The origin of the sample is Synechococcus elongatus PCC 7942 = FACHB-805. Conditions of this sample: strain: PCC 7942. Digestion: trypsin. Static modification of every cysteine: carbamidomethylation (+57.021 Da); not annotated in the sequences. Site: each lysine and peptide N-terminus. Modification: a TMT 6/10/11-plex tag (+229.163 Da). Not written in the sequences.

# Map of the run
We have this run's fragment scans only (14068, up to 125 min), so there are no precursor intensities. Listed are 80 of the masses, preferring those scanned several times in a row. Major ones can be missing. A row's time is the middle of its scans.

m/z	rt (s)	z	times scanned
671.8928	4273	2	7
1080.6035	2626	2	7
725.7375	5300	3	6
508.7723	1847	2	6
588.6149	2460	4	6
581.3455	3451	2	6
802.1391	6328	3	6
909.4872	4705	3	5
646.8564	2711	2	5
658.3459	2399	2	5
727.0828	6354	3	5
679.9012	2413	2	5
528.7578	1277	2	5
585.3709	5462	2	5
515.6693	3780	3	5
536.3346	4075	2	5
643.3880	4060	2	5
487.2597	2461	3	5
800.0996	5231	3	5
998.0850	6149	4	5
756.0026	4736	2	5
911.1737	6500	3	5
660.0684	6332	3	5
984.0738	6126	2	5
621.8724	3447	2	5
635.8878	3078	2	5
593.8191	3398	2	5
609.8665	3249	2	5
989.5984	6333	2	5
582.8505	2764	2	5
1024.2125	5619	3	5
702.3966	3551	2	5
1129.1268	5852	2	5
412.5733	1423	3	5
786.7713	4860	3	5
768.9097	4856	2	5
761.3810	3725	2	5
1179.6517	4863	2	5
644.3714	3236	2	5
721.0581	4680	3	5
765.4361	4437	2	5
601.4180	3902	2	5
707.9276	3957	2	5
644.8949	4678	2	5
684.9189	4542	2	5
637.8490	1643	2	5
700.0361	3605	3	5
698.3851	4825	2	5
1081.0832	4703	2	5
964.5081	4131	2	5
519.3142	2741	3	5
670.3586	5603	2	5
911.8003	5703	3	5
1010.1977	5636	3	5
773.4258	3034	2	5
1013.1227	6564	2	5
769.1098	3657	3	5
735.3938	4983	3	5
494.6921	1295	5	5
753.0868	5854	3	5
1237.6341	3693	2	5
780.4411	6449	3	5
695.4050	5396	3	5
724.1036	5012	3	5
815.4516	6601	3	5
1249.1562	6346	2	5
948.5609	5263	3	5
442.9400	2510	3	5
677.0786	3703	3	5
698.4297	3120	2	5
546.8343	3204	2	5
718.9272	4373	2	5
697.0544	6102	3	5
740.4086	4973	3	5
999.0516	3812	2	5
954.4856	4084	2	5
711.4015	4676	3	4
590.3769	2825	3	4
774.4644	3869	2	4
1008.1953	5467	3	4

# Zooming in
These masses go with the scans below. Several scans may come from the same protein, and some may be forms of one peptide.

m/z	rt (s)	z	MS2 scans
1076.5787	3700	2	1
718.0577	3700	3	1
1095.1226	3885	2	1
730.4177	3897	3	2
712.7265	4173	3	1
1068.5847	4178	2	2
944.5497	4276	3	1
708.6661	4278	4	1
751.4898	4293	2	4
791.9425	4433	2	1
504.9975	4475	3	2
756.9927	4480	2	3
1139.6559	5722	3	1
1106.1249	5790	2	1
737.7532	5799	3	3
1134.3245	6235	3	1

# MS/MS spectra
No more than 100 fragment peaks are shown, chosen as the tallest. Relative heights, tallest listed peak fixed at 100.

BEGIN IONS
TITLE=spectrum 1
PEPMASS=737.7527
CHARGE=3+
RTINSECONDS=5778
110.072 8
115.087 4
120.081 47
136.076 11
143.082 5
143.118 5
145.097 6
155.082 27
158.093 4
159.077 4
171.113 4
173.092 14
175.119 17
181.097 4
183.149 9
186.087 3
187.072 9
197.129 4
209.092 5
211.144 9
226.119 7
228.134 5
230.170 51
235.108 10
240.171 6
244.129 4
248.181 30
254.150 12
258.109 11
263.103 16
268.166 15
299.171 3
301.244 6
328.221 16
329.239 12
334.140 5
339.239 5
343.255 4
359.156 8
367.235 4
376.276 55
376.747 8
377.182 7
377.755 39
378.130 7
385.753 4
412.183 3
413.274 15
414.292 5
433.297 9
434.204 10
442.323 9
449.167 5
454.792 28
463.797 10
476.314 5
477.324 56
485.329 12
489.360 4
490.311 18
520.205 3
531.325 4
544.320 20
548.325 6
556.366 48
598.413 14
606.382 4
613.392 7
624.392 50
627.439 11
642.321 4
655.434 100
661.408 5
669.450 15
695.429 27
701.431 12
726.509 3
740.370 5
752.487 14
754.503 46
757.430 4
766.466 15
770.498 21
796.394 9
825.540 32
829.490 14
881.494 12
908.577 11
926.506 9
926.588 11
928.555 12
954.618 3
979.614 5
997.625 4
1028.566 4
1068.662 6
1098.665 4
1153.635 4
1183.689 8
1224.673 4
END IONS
Sequence: VLNVVATAADFDAAFTK
How sure: secure, 99%
Also possible: none found
Fragment assignments: 115.087 -> AA-CO internal, 120.081 -> Imm-F, 143.082 -> AA internal, 143.118 -> VA-CO internal, 145.097 -> AT-CO internal, 155.082 -> AT-H2O internal, 159.077 -> AD-CO internal, 171.113 -> VA internal, 173.092 -> AT internal, 187.072 -> AD internal, 226.119 -> ATA-H2O internal, 228.134 -> LN internal, 230.170 -> cleaved tag, 235.108 -> DF-CO internal, 244.129 -> ATA internal, 258.109 -> AAD internal, 263.103 -> DF internal, 301.244 -> a1, 329.239 -> b1, 334.140 -> ADF internal, 359.156 -> TAAD internal, 376.276 -> y1, 378.130 -> DFD internal, 442.323 -> b2, 449.167 -> ADFD internal, 477.324 -> y2, 556.366 -> b3, 606.382 -> y3-H2O, 624.392 -> y3, 627.439 -> a4, 655.434 -> b4, 695.429 -> y4, 726.509 -> a5, 754.503 -> b5, 766.466 -> y5, 825.540 -> b6, 881.494 -> y6, 908.577 -> b7-H2O, 926.588 -> b7, 979.614 -> b8-H2O, 997.625 -> b8, 1028.566 -> y7, 1068.662 -> b9, 1183.689 -> b10

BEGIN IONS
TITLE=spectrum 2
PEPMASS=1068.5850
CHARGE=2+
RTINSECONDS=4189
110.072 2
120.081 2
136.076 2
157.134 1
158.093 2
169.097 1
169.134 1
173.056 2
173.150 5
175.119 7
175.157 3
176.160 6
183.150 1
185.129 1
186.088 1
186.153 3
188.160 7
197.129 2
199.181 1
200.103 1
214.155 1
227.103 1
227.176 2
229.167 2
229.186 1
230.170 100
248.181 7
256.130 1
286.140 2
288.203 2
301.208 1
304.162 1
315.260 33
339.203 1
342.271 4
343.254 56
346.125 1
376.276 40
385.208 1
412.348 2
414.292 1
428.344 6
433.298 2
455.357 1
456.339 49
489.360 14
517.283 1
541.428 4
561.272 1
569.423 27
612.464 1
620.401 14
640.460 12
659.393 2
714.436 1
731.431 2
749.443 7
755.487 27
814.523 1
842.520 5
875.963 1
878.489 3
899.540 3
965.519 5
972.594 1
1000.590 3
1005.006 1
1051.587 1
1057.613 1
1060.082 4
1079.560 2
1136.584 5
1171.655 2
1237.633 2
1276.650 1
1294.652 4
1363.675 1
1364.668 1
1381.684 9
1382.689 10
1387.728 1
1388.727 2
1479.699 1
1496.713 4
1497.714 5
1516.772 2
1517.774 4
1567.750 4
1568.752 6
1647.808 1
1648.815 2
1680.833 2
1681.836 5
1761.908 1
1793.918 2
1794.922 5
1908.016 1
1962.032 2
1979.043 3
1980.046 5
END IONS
Sequence: ILLADSGTGNSEEMLK
How sure: secure, 99%
Also possible: none found
Fragment assignments: 157.134 -> LA-CO internal, 185.129 -> LA internal, 199.181 -> LL-CO internal, 227.176 -> LL internal, 230.170 -> cleaved tag, 315.260 -> a1, 343.254 -> b1, 346.125 -> SEE internal, 376.276 -> y1, 428.344 -> a2, 456.339 -> b2, 489.360 -> y2, 541.428 -> a3, 569.423 -> b3, 612.464 -> a4, 620.401 -> y3, 640.460 -> b4, 731.431 -> y4-H2O, 749.443 -> y4, 755.487 -> b5, 814.523 -> a6, 842.520 -> b6, 878.489 -> y5, 899.540 -> b7, 965.519 -> y6, 972.594 -> a8, 1000.590 -> b8, 1057.613 -> b9, 1060.082 -> prec-NH3^2, 1079.560 -> y7, 1136.584 -> y8, 1171.655 -> b10, 1237.633 -> y9, 1276.650 -> y10-H2O, 1294.652 -> y10, 1363.675 -> y11-H2O, 1364.668 -> y11-NH3, 1381.684 -> y11, 1382.689 -> y11 13C, 1387.728 -> b12, 1388.727 -> b12 13C, 1496.713 -> y12, 1497.714 -> y12 13C, 1516.772 -> b13, 1517.774 -> b13 13C, 1567.750 -> y13, 1568.752 -> y13 13C, 1647.808 -> b14, 1648.815 -> b14 13C, 1680.833 -> y14, 1681.836 -> y14 13C, 1793.918 -> y15

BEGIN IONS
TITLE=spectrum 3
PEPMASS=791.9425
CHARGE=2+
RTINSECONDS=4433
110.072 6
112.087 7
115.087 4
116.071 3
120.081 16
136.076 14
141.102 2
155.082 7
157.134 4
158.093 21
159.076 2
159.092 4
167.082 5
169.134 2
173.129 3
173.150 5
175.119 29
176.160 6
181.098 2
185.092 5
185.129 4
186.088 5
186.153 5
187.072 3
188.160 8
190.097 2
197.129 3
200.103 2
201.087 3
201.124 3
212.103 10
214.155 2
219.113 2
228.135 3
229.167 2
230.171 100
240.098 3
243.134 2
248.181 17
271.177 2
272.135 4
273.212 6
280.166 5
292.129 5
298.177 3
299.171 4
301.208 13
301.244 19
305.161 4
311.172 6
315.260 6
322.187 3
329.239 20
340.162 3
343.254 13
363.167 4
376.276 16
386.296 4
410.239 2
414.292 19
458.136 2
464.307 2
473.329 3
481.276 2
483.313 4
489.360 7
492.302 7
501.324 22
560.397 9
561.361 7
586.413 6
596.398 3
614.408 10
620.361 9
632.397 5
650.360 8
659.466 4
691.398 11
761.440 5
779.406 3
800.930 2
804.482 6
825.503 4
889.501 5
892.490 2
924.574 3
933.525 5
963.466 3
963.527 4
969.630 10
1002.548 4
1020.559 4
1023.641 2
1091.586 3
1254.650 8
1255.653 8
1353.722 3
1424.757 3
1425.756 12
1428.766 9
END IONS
Sequence: VYQALESIQFR
How sure: secure, 99%
Also possible: none found
Fragment assignments: 112.087 -> Imm-R-NH3, 120.081 -> Imm-F, 136.076 -> Imm-Y, 158.093 -> y1-NH3, 175.119 -> y1, 230.171 -> cleaved tag, 301.244 -> a1, 305.161 -> y2-NH3, 322.187 -> y2, 329.239 -> b1, 363.167 -> YQA internal, 464.307 -> a2, 492.302 -> b2, 620.361 -> b3, 650.360 -> y5, 691.398 -> b4, 779.406 -> y6, 804.482 -> b5, 892.490 -> y7, 933.525 -> b6, 963.527 -> y8, 1002.548 -> b7-H2O, 1020.559 -> b7, 1091.586 -> y9, 1254.650 -> y10, 1255.653 -> y10 13C
Likely interfering peptide: LASLPNVVAIK (2+), giving 376.276 -> y1, 414.292 -> b2, 489.360 -> y2, 501.324 -> b3, 560.397 -> y3, 614.408 -> b4, 659.466 -> y4, 825.503 -> b6, 924.574 -> b7, 969.630 -> y7, 1023.641 -> b8

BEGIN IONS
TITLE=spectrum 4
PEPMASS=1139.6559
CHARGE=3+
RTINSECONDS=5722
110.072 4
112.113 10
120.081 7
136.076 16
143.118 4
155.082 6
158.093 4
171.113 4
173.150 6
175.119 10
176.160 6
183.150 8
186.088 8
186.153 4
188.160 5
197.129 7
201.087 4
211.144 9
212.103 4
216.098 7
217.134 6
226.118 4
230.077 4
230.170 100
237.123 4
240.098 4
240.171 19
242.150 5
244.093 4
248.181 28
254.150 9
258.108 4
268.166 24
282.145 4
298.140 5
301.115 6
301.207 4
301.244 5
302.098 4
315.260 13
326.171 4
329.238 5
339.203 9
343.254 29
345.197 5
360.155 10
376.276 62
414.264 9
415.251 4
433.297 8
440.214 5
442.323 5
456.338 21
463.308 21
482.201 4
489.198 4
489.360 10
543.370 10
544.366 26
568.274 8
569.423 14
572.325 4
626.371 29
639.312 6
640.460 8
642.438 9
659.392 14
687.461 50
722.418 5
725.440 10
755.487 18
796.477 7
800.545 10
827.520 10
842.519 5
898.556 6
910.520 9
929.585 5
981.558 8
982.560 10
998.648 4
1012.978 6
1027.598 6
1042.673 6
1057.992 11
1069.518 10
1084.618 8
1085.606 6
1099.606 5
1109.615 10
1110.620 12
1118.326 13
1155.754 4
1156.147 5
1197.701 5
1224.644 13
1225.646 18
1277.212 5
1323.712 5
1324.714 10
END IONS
Against scan 2, this peptide measures about 1280.79 Da heavier. Shared peaks include scan 2's b1, b2, b3, b4, b5, b6, y1 and y2.
Sequence: ILLADSGTGNSEEM[+15.9949]LKQLLEIPTLK
How sure: secure, 99%
Also possible: none found
Fragment assignments: 216.098 -> GTG internal, 230.170 -> cleaved tag, 315.260 -> a1, 343.254 -> b1, 376.276 -> y1, 456.338 -> b2, 489.360 -> y2, 569.423 -> b3, 640.460 -> b4, 687.461 -> y4, 755.487 -> b5, 800.545 -> y5, 842.519 -> b6, 929.585 -> y6, 1042.673 -> y7, 1118.326 -> prec-CH4SO^3, 1155.754 -> y8

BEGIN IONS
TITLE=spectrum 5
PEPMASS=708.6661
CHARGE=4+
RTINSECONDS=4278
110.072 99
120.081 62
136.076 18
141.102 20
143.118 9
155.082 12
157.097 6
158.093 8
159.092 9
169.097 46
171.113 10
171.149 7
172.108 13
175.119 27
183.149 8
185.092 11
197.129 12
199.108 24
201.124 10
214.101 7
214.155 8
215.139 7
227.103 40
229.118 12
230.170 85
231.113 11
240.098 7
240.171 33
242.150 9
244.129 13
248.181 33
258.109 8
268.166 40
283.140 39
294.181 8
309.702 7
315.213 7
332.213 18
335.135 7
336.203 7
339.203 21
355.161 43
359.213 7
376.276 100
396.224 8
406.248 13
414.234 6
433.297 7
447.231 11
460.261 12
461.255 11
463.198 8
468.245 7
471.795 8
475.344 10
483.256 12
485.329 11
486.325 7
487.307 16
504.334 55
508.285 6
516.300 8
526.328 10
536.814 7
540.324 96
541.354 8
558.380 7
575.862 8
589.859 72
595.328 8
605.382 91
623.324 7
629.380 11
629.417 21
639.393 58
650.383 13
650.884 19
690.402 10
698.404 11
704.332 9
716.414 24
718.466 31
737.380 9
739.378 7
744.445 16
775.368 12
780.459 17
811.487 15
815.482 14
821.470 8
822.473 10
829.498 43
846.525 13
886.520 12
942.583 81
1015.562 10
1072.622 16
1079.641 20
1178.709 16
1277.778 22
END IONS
Sequence: QASISILHVVPGQISPEQLTQK
How sure: secure, 99%
Also possible: none found
Fragment assignments: 110.072 -> Imm-H, 155.082 -> PG internal, 157.097 -> SP-CO internal, 185.092 -> SP internal, 197.129 -> VP internal, 199.108 -> PE-CO internal, 201.124 -> SI internal, 214.155 -> QI-CO internal, 215.139 -> LT internal, 227.103 -> PE internal, 230.170 -> cleaved tag, 240.098 -> EQ-H2O internal, 242.150 -> QI internal, 258.109 -> EQ internal, 283.140 -> PGQ internal, 336.203 -> HVV internal, 355.161 -> PEQ internal, 376.276 -> y1, 396.224 -> PGQI internal, 468.245 -> PEQL internal, 483.256 -> PGQIS internal, 486.325 -> y2-H2O, 487.307 -> y2-NH3, 504.334 -> y2, 516.300 -> b3, 536.814 -> y7^2, 540.324 -> b8^2, 589.859 -> b9^2, 605.382 -> y3, 629.380 -> b4, 639.393 -> b10^2, 698.404 -> b5-H2O, 716.414 -> b5, 718.466 -> y4, 780.459 -> b13^2, 811.487 -> b6-H2O, 829.498 -> b6, 846.525 -> y5, 942.583 -> b7, 1072.622 -> y7, 1079.641 -> b8, 1178.709 -> b9, 1277.778 -> b10

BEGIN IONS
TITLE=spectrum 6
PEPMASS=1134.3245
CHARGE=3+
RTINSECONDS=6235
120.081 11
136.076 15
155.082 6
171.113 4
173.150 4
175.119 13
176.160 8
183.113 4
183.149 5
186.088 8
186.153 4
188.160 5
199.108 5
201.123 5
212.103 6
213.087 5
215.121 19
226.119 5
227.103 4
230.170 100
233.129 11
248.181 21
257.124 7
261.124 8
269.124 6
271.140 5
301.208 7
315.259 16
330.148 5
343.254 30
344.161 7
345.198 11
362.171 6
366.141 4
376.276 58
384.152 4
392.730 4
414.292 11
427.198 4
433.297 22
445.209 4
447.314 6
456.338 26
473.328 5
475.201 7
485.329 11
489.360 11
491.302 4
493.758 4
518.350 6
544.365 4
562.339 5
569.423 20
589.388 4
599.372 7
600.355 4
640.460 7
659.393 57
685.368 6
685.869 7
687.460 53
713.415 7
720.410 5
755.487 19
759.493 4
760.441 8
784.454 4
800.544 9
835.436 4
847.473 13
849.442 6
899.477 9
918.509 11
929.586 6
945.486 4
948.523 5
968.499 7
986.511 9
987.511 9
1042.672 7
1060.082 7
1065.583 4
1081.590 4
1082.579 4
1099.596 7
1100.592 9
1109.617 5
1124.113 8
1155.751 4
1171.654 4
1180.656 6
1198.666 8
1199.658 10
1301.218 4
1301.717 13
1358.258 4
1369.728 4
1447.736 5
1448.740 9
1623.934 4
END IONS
Relative to scan 4, this peptide measures about 15.99 Da lighter. Shared peaks include scan 4's b5, y1, y2, y4, y5, y6, y7 and y8.
Sequence: ILLADSGTGNSEEMLKQLLEIPTLK
How sure: secure, 99%
Also possible: none found
Fragment assignments: 230.170 -> cleaved tag, 315.259 -> a1, 343.254 -> b1, 376.276 -> y1, 456.338 -> b2, 489.360 -> y2, 569.423 -> b3, 640.460 -> b4, 687.460 -> y4, 755.487 -> b5, 800.544 -> y5, 929.586 -> y6, 1042.672 -> y7, 1155.751 -> y8, 1171.654 -> b10, 1301.218 -> b20^2, 1369.728 -> b12-H2O

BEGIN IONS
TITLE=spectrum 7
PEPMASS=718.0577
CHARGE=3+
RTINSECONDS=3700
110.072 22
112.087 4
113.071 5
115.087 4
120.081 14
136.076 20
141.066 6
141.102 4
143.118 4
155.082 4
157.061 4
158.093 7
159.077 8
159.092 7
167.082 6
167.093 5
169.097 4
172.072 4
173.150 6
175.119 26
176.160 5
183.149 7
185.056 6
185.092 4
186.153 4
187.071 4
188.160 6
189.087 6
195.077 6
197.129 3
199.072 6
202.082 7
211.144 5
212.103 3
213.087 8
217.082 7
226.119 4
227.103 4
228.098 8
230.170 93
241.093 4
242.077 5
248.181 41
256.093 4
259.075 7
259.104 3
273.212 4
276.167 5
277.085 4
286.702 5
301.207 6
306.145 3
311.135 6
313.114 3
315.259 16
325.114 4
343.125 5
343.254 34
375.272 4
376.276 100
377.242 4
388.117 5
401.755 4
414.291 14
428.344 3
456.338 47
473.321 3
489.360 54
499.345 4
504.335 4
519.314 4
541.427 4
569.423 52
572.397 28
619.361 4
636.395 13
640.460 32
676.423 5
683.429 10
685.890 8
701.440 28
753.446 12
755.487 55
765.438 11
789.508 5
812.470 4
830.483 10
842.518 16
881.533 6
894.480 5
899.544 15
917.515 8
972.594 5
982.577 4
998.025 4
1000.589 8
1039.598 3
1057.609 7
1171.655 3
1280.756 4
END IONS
Relative to scan 2, this peptide measures about 16.00 Da heavier. The peaks in common include scan 2's b5, b6, b7, b8, b9, b10, y1 and y2. Shifted by that mass: scan 2's y3 to 636.395, y4 to 765.438, y5 to 894.480.
Sequence: ILLADSGTGNSEEM[+15.9949]LK
How sure: secure, 99%
Also possible: none found
Fragment assignments: 141.066 -> GT-H2O internal, 159.077 -> GT internal, 172.072 -> GN internal, 187.071 -> AD internal, 189.087 -> SE-CO internal, 199.072 -> SE-H2O internal, 202.082 -> NS internal, 217.082 -> SE internal, 230.170 -> cleaved tag, 241.093 -> GNS-H2O internal, 259.075 -> EM[+15.9949]-H2O internal, 259.104 -> GNS internal, 277.085 -> EM[+15.9949] internal, 315.259 -> a1, 343.254 -> b1, 376.276 -> y1, 428.344 -> a2, 456.338 -> b2, 489.360 -> y2, 541.427 -> a3, 569.423 -> b3, 572.397 -> y3-CH4SO, 636.395 -> y3, 640.460 -> b4, 701.440 -> y4-CH4SO, 755.487 -> b5, 765.438 -> y4, 830.483 -> y5-CH4SO, 842.518 -> b6, 881.533 -> b7-H2O, 894.480 -> y5, 899.544 -> b7, 917.515 -> y6-CH4SO, 972.594 -> a8, 982.577 -> b8-H2O, 1000.589 -> b8, 1039.598 -> b9-H2O, 1057.609 -> b9, 1171.655 -> b10

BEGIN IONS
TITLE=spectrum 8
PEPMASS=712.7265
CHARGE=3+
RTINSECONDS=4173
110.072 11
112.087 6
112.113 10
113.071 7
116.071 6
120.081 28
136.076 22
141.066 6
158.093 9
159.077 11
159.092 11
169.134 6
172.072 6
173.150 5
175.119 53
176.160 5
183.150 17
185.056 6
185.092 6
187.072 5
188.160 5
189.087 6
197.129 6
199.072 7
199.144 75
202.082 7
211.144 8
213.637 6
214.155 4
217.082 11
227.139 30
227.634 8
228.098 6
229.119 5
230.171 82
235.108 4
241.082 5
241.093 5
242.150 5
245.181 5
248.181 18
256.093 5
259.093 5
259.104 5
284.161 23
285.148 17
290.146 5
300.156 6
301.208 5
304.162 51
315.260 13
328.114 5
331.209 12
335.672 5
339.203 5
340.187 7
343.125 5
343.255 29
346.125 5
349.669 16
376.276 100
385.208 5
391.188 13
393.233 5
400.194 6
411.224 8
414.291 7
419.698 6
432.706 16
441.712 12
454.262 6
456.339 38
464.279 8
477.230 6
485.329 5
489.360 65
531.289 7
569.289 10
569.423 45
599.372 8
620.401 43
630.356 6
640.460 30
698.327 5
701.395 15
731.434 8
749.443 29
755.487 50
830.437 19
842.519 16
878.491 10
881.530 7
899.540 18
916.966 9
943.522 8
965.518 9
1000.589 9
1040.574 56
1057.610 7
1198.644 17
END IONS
The same neutral mass as scan 2, in a different charge state and at about the same time. Shared peaks include scan 2's b8, b9, y1, y2, y3, y4, y5 and y6.
Sequence: ILLADSGTGNSEEMLK
How sure: secure, 99%
Also possible: none found
Fragment assignments: 230.171 -> cleaved tag, 241.093 -> GNS-H2O internal, 245.181 -> y2^2, 259.104 -> GNS internal, 300.156 -> LAD internal, 315.260 -> a1, 328.114 -> SEE-H2O internal, 343.255 -> b1, 346.125 -> SEE internal, 376.276 -> y1, 456.339 -> b2, 489.360 -> y2, 569.423 -> b3, 620.401 -> y3, 640.460 -> b4, 731.434 -> y4-H2O, 749.443 -> y4, 755.487 -> b5, 842.519 -> b6, 878.491 -> y5, 881.530 -> b7-H2O, 899.540 -> b7, 965.518 -> y6, 1000.589 -> b8, 1057.610 -> b9

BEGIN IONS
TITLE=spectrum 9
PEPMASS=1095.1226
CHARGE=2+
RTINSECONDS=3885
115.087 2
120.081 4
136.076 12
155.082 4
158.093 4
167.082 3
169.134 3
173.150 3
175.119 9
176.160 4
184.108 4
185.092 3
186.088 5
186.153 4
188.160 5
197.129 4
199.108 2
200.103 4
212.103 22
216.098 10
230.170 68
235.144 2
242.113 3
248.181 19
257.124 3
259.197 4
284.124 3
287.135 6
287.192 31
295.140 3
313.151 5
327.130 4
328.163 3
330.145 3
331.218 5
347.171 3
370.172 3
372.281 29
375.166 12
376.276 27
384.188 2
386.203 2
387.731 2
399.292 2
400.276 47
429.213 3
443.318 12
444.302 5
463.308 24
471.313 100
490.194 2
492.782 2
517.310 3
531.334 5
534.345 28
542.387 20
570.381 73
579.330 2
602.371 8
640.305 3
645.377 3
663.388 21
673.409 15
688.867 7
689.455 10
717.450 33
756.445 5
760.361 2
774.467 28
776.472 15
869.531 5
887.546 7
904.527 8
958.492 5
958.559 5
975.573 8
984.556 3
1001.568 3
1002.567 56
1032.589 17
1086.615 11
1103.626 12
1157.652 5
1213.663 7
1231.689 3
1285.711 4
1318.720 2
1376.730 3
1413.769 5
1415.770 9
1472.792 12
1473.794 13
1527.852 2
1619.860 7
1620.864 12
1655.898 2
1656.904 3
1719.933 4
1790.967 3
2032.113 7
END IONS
Sequence: GIAVFGPSQAGAQIEASK
How sure: secure, 99%
Also possible: none found
Fragment assignments: 120.081 -> Imm-F, 155.082 -> GP internal, 167.082 -> PS-H2O internal, 185.092 -> PS internal, 200.103 -> QA internal, 216.098 -> SQ internal, 230.170 -> cleaved tag, 242.113 -> GPS internal, 257.124 -> QAG internal, 259.197 -> a1, 287.135 -> SQA internal, 287.192 -> b1, 295.140 -> PSQ-H2O internal, 313.151 -> PSQ internal, 328.163 -> QAGA internal, 370.172 -> GPSQ internal, 372.281 -> a2, 376.276 -> y1, 384.188 -> PSQA internal, 400.276 -> b2, 443.318 -> a3, 463.308 -> y2, 471.313 -> b3, 534.345 -> y3, 542.387 -> a4, 570.381 -> b4, 645.377 -> y4-H2O, 663.388 -> y4, 689.455 -> a5, 717.450 -> b5, 774.467 -> b6, 776.472 -> y5, 904.527 -> y6, 958.559 -> b8, 975.573 -> y7, 1032.589 -> y8, 1086.615 -> b9, 1103.626 -> y9, 1157.652 -> b10, 1213.663 -> y10-H2O, 1231.689 -> y10, 1285.711 -> b12, 1318.720 -> y11, 1413.769 -> b13, 1415.770 -> y12, 1472.792 -> y13, 1473.794 -> y13 13C, 1619.860 -> y14, 1620.864 -> y14 13C, 1655.898 -> b15, 1656.904 -> b15 13C

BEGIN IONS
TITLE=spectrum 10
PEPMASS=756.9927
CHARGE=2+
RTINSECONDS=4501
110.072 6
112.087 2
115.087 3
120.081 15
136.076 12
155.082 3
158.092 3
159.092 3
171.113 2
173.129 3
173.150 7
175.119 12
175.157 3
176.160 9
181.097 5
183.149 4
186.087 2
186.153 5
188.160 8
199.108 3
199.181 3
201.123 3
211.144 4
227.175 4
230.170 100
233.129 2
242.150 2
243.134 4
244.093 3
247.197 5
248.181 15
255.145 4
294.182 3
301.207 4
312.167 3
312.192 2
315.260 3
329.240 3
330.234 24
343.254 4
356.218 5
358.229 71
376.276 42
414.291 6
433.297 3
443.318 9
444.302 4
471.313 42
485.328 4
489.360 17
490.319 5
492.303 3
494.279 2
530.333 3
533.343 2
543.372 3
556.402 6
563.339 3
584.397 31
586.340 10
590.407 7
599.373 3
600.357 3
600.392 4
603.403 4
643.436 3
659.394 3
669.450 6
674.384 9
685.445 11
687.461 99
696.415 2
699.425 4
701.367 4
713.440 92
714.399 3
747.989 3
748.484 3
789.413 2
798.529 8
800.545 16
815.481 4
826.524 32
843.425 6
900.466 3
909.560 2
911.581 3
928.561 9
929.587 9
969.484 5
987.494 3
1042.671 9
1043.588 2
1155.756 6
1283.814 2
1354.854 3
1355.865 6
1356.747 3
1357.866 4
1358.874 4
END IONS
Relative to scan 6, this peptide measures about 1887.98 Da lighter. Shared peaks include that scan's y1, y2, y4, y5, y6, y7 and y8.
Sequence: QLLEIPTLK
How sure: secure, 99%
Also possible: none found
Fragment assignments: 171.113 -> PT-CO internal, 181.097 -> PT-H2O internal, 183.149 -> IP-CO internal, 199.108 -> PT internal, 199.181 -> LL-CO internal, 211.144 -> IP internal, 227.175 -> LL internal, 230.170 -> cleaved tag, 243.134 -> LE internal, 294.182 -> IPT-H2O internal, 312.192 -> IPT internal, 330.234 -> a1, 356.218 -> LLE internal, 358.229 -> b1, 376.276 -> y1, 443.318 -> a2, 471.313 -> b2, 489.360 -> y2, 556.402 -> a3, 584.397 -> b3, 590.407 -> y3, 669.450 -> y4-H2O, 685.445 -> a4, 687.461 -> y4, 696.415 -> b4-NH3, 713.440 -> b4, 747.989 -> prec-H2O^2, 748.484 -> prec-NH3^2, 798.529 -> a5, 800.545 -> y5, 826.524 -> b5, 911.581 -> y6-H2O, 929.587 -> y6, 1042.671 -> y7, 1155.756 -> y8

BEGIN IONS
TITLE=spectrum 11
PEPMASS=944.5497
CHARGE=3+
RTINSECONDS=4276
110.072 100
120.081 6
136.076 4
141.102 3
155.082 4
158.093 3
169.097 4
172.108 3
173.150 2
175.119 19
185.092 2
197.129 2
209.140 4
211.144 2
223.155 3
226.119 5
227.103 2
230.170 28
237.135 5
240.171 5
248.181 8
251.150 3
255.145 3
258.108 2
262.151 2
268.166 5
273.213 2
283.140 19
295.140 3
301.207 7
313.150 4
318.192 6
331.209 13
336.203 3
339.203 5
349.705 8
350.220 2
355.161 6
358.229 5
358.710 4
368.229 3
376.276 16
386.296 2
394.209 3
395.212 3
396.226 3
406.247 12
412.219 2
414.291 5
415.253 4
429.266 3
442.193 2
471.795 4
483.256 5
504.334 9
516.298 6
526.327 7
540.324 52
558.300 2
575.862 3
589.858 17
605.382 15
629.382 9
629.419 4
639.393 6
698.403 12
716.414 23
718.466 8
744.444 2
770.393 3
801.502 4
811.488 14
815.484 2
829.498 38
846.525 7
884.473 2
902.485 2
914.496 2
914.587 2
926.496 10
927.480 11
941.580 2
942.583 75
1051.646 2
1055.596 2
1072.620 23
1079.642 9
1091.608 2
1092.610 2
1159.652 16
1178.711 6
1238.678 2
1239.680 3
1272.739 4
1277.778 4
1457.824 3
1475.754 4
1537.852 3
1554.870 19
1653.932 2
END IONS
The same neutral mass as scan 5, in a different charge state and at about the same time. Shared peaks include scan 5's b10, b10^2, y1, y2, y3, y4, y5 and y7.
Sequence: QASISILHVVPGQISPEQLTQK
How sure: secure, 99%
Also possible: none found
Fragment assignments: 110.072 -> Imm-H, 155.082 -> PG internal, 185.092 -> SP internal, 197.129 -> VP internal, 209.140 -> HV-CO internal, 223.155 -> LH-CO internal, 227.103 -> PE internal, 230.170 -> cleaved tag, 237.135 -> HV internal, 251.150 -> LH internal, 258.108 -> EQ internal, 283.140 -> PGQ internal, 336.203 -> HVV internal, 350.220 -> LHV internal, 355.161 -> PEQ internal, 358.229 -> b1, 376.276 -> y1, 396.226 -> PGQI internal, 415.253 -> y5-NH3^2, 429.266 -> b2, 442.193 -> SPEQ internal, 483.256 -> PGQIS internal, 504.334 -> y2, 516.298 -> b3, 540.324 -> b8^2, 589.858 -> b9^2, 605.382 -> y3, 629.382 -> b4, 639.393 -> b10^2, 698.403 -> b5-H2O, 716.414 -> b5, 718.466 -> y4, 801.502 -> a6, 811.488 -> b6-H2O, 829.498 -> b6, 846.525 -> y5, 914.587 -> a7, 942.583 -> b7, 1051.646 -> a8, 1055.596 -> y7-NH3, 1072.620 -> y7, 1079.642 -> b8, 1159.652 -> y8, 1178.711 -> b9, 1272.739 -> y9, 1277.778 -> b10, 1457.824 -> y11, 1537.852 -> y12-NH3, 1554.870 -> y12, 1653.932 -> y13

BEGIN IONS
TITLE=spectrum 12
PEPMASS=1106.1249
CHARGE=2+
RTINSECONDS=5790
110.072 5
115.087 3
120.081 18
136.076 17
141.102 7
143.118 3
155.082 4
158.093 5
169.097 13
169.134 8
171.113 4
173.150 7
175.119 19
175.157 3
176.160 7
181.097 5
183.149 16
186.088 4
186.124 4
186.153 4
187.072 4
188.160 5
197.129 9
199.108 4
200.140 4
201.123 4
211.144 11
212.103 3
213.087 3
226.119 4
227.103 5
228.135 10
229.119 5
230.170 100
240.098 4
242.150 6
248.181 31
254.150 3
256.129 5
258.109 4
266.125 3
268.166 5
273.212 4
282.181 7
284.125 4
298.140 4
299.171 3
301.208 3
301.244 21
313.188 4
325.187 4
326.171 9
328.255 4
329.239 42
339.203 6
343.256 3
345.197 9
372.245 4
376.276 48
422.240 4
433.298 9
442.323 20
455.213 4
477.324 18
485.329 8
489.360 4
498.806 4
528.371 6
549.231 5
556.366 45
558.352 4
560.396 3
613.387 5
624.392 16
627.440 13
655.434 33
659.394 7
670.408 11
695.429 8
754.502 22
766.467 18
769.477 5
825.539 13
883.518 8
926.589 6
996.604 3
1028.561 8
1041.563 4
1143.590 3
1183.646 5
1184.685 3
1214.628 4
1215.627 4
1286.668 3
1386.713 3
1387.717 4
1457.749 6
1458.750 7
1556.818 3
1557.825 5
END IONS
Same neutral mass as scan 1, at another charge and at about the same time. Recurring here: scan 1's b6, b7, y1, y2, y3, y4, y5 and y7.
Sequence: VLNVVATAADFDAAFTK
How sure: secure, 99%
Also possible: none found
Fragment assignments: 120.081 -> Imm-F, 230.170 -> cleaved tag, 258.109 -> AAD internal, 301.244 -> a1, 313.188 -> NVV internal, 329.239 -> b1, 376.276 -> y1, 442.323 -> b2, 477.324 -> y2, 528.371 -> a3, 556.366 -> b3, 624.392 -> y3, 627.440 -> a4, 655.434 -> b4, 695.429 -> y4, 754.502 -> b5, 766.467 -> y5, 825.539 -> b6, 926.589 -> b7, 1028.561 -> y7, 1143.590 -> y8, 1214.628 -> y9, 1215.627 -> y9 13C, 1386.713 -> y11, 1387.717 -> y11 13C, 1457.749 -> y12, 1458.750 -> y12 13C, 1556.818 -> y13, 1557.825 -> y13 13C

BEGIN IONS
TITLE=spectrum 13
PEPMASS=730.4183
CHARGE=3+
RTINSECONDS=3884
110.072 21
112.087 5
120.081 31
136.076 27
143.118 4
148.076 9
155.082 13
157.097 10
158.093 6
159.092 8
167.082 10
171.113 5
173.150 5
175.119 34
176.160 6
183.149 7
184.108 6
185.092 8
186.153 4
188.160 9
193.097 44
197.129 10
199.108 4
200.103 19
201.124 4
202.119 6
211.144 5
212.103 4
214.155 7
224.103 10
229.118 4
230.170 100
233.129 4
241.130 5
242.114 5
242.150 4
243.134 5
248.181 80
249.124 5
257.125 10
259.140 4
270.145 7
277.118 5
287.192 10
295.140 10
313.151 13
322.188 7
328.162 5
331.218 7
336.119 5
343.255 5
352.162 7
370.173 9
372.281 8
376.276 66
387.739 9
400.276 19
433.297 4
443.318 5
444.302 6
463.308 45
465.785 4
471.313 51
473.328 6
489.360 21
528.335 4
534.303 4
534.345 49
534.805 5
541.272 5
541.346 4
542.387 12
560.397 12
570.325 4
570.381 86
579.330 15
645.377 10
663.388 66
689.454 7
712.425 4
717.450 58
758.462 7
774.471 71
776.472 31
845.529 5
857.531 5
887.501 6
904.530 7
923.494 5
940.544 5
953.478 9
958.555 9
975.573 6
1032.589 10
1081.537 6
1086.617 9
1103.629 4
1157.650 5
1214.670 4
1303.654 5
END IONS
Same neutral mass as scan 9, in a different charge state and at about the same time. Shared peaks include that scan's y2, y3, y4, y5, y6, y7, y8 and y9.
Sequence: GIAVFGPSQAGAQIEASK
How sure: secure, 99%
Also possible: none found
Fragment assignments: 120.081 -> Imm-F, 143.118 -> AV-CO internal, 155.082 -> GP internal, 157.097 -> PS-CO internal, 167.082 -> PS-H2O internal, 171.113 -> AV internal, 185.092 -> PS internal, 200.103 -> QA internal, 214.155 -> QI-CO internal, 224.103 -> GPS-H2O internal, 230.170 -> cleaved tag, 242.114 -> GPS internal, 242.150 -> QI internal, 243.134 -> IE internal, 257.125 -> QAG internal, 287.192 -> b1, 295.140 -> PSQ-H2O internal, 313.151 -> PSQ internal, 328.162 -> QAGA internal, 370.173 -> GPSQ internal, 372.281 -> a2, 376.276 -> y1, 400.276 -> b2, 443.318 -> a3, 463.308 -> y2, 471.313 -> b3, 534.345 -> y3, 542.387 -> a4, 570.381 -> b4, 645.377 -> y4-H2O, 663.388 -> y4, 689.454 -> a5, 717.450 -> b5, 758.462 -> y5-H2O, 774.471 -> b6, 776.472 -> y5, 887.501 -> y6-NH3, 904.530 -> y6, 940.544 -> b8-H2O, 958.555 -> b8, 975.573 -> y7, 1032.589 -> y8, 1086.617 -> b9, 1103.629 -> y9, 1157.650 -> b10, 1214.670 -> b11

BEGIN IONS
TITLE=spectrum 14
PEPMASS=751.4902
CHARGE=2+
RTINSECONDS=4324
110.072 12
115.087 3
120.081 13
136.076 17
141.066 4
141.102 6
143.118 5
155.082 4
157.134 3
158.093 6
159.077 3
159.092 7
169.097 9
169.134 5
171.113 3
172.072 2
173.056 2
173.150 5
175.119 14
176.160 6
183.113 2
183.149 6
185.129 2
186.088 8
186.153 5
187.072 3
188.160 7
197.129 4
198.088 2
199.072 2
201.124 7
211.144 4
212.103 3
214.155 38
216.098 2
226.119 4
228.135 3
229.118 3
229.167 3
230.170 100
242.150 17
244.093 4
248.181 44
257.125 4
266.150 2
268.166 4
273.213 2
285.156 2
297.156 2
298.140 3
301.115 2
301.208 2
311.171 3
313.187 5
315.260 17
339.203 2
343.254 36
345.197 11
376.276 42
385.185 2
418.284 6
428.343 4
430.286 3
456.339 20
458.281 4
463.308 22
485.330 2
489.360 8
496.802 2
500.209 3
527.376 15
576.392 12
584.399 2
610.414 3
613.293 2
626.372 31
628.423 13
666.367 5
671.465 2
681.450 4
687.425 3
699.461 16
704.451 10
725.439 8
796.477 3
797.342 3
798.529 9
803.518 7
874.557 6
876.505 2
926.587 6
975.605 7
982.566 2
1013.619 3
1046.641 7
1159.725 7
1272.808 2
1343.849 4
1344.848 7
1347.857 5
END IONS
Sequence: LLATAVQSLK
How sure: secure, 99%
Also possible: none found
Fragment assignments: 230.170 -> cleaved tag, 315.260 -> a1, 343.254 -> b1, 376.276 -> y1, 428.343 -> a2, 456.339 -> b2, 489.360 -> y2, 527.376 -> b3, 576.392 -> y3, 610.414 -> b4-H2O, 628.423 -> b4, 671.465 -> a5, 681.450 -> b5-H2O, 687.425 -> y4-NH3, 699.461 -> b5, 704.451 -> y4, 798.529 -> b6, 803.518 -> y5, 874.557 -> y6, 926.587 -> b7, 975.605 -> y7, 1013.619 -> b8, 1046.641 -> y8, 1159.725 -> y9

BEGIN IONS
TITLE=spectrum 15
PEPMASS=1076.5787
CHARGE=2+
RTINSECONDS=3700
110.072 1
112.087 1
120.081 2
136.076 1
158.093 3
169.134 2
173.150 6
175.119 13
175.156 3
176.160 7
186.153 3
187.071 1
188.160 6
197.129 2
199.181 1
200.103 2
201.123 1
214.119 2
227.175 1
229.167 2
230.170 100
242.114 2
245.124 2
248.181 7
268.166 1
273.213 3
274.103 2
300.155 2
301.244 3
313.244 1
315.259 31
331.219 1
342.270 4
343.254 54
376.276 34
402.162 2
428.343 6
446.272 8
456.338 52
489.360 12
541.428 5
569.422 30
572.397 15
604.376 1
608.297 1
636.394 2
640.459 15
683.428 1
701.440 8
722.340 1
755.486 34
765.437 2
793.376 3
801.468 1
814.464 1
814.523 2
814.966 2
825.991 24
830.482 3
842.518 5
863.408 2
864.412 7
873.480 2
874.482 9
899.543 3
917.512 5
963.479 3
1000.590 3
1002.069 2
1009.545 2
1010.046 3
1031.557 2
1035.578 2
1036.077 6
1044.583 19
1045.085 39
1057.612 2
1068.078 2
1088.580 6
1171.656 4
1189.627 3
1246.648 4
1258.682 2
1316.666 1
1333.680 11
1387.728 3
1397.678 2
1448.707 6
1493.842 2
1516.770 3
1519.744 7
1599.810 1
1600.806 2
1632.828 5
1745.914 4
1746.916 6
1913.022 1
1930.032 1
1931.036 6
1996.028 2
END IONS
The same neutral mass as scan 7, in a different charge state and at about the same time. The peaks in common include scan 7's b7, b8, b9, b10, y1, y2, y3 and y4.
Sequence: ILLADSGTGNSEEM[+15.9949]LK
How sure: secure, 99%
Also possible: none found
Fragment assignments: 187.071 -> AD internal, 199.181 -> LL-CO internal, 227.175 -> LL internal, 230.170 -> cleaved tag, 274.103 -> ADS internal, 300.155 -> LAD internal, 315.259 -> a1, 343.254 -> b1, 376.276 -> y1, 428.343 -> a2, 456.338 -> b2, 489.360 -> y2, 541.428 -> a3, 569.422 -> b3, 572.397 -> y3-CH4SO, 636.394 -> y3, 640.459 -> b4, 701.440 -> y4-CH4SO, 755.486 -> b5, 765.437 -> y4, 814.523 -> a6, 830.482 -> y5-CH4SO, 842.518 -> b6, 899.543 -> b7, 917.512 -> y6-CH4SO, 1000.590 -> b8, 1031.557 -> y7-CH4SO, 1044.583 -> prec-CH4SO^2, 1045.085 -> prec-CH4SO^2 13C, 1057.612 -> b9, 1068.078 -> prec-NH3^2, 1088.580 -> y8-CH4SO, 1171.656 -> b10, 1189.627 -> y9-CH4SO, 1246.648 -> y10-CH4SO, 1258.682 -> b11, 1333.680 -> y11-CH4SO, 1387.728 -> b12, 1397.678 -> y11, 1448.707 -> y12-CH4SO, 1516.770 -> b13, 1519.744 -> y13-CH4SO, 1599.810 -> b14-CH4SO, 1600.806 -> b14-CH4SO 13C, 1632.828 -> y14-CH4SO, 1745.914 -> y15-CH4SO, 1746.916 -> y15-CH4SO 13C

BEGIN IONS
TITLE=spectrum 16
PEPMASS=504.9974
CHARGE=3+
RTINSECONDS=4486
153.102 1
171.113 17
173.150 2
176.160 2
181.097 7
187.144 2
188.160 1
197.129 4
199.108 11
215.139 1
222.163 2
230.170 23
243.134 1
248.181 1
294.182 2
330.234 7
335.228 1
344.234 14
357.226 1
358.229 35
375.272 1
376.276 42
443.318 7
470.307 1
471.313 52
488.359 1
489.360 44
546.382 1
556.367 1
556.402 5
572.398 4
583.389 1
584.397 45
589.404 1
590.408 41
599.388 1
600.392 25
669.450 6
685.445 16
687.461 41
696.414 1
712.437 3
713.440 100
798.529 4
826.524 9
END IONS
The same neutral mass as scan 10, at another charge and at about the same time. Shared peaks include that scan's b2, b3, b4, b5, y1, y2, y3 and y4.
Sequence: QLLEIPTLK
How sure: secure, 99%
Also possible: none found
Fragment assignments: 171.113 -> PT-CO internal, 181.097 -> PT-H2O internal, 187.144 -> TL-CO internal, 197.129 -> TL-H2O internal, 199.108 -> PT internal, 215.139 -> TL internal, 230.170 -> cleaved tag, 243.134 -> LE internal, 330.234 -> a1, 335.228 -> y4-H2O^2, 344.234 -> y4^2, 358.229 -> b1, 376.276 -> y1, 443.318 -> a2, 471.313 -> b2, 489.360 -> y2, 556.402 -> a3, 572.398 -> y3-H2O, 584.397 -> b3, 590.408 -> y3, 669.450 -> y4-H2O, 685.445 -> a4, 687.461 -> y4, 696.414 -> b4-NH3, 713.440 -> b4, 798.529 -> a5, 826.524 -> b5

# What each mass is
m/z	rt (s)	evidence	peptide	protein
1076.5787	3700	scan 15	ILLADSGTGNSEEM[+15.9949]LK	UspA domain-containing protein (Q31QD7)
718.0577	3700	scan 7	ILLADSGTGNSEEM[+15.9949]LK	UspA domain-containing protein (Q31QD7)
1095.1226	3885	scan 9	GIAVFGPSQAGAQIEASK	purD
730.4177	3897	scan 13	GIAVFGPSQAGAQIEASK	purD
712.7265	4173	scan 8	ILLADSGTGNSEEMLK	UspA domain-containing protein (Q31QD7)
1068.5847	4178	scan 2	ILLADSGTGNSEEMLK	UspA domain-containing protein (Q31QD7)
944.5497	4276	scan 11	QASISILHVVPGQISPEQLTQK	UspA domain-containing protein (Q31QD7)
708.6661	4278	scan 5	QASISILHVVPGQISPEQLTQK	UspA domain-containing protein (Q31QD7)
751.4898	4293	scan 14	LLATAVQSLK	UspA domain-containing protein (Q31QD7)
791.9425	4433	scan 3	VYQALESIQFR	purD
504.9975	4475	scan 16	QLLEIPTLK	UspA domain-containing protein (Q31QD7)
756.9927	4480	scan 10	QLLEIPTLK	UspA domain-containing protein (Q31QD7)
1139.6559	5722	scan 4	ILLADSGTGNSEEM[+15.9949]LKQLLEIPTLK	UspA domain-containing protein (Q31QD7)
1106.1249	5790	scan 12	VLNVVATAADFDAAFTK	purD
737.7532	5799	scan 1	VLNVVATAADFDAAFTK	purD
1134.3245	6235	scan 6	ILLADSGTGNSEEMLKQLLEIPTLK	UspA domain-containing protein (Q31QD7)

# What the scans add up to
- Scans 1, 3, 9, 12 and 13: 3 peptides of Phosphoribosylamine--glycine ligase (purD, Q31PR4). These scans cover residues 88-105 and 382-409 of its 433 residues.
- Scans 2, 4, 5, 6, 7, 8, 10, 11, 14, 15 and 16: 5 peptides of UspA domain-containing protein (Synpcc7942_0700, Q31QD7). These scans cover residues 34-80 and 87-96 of its 306 residues.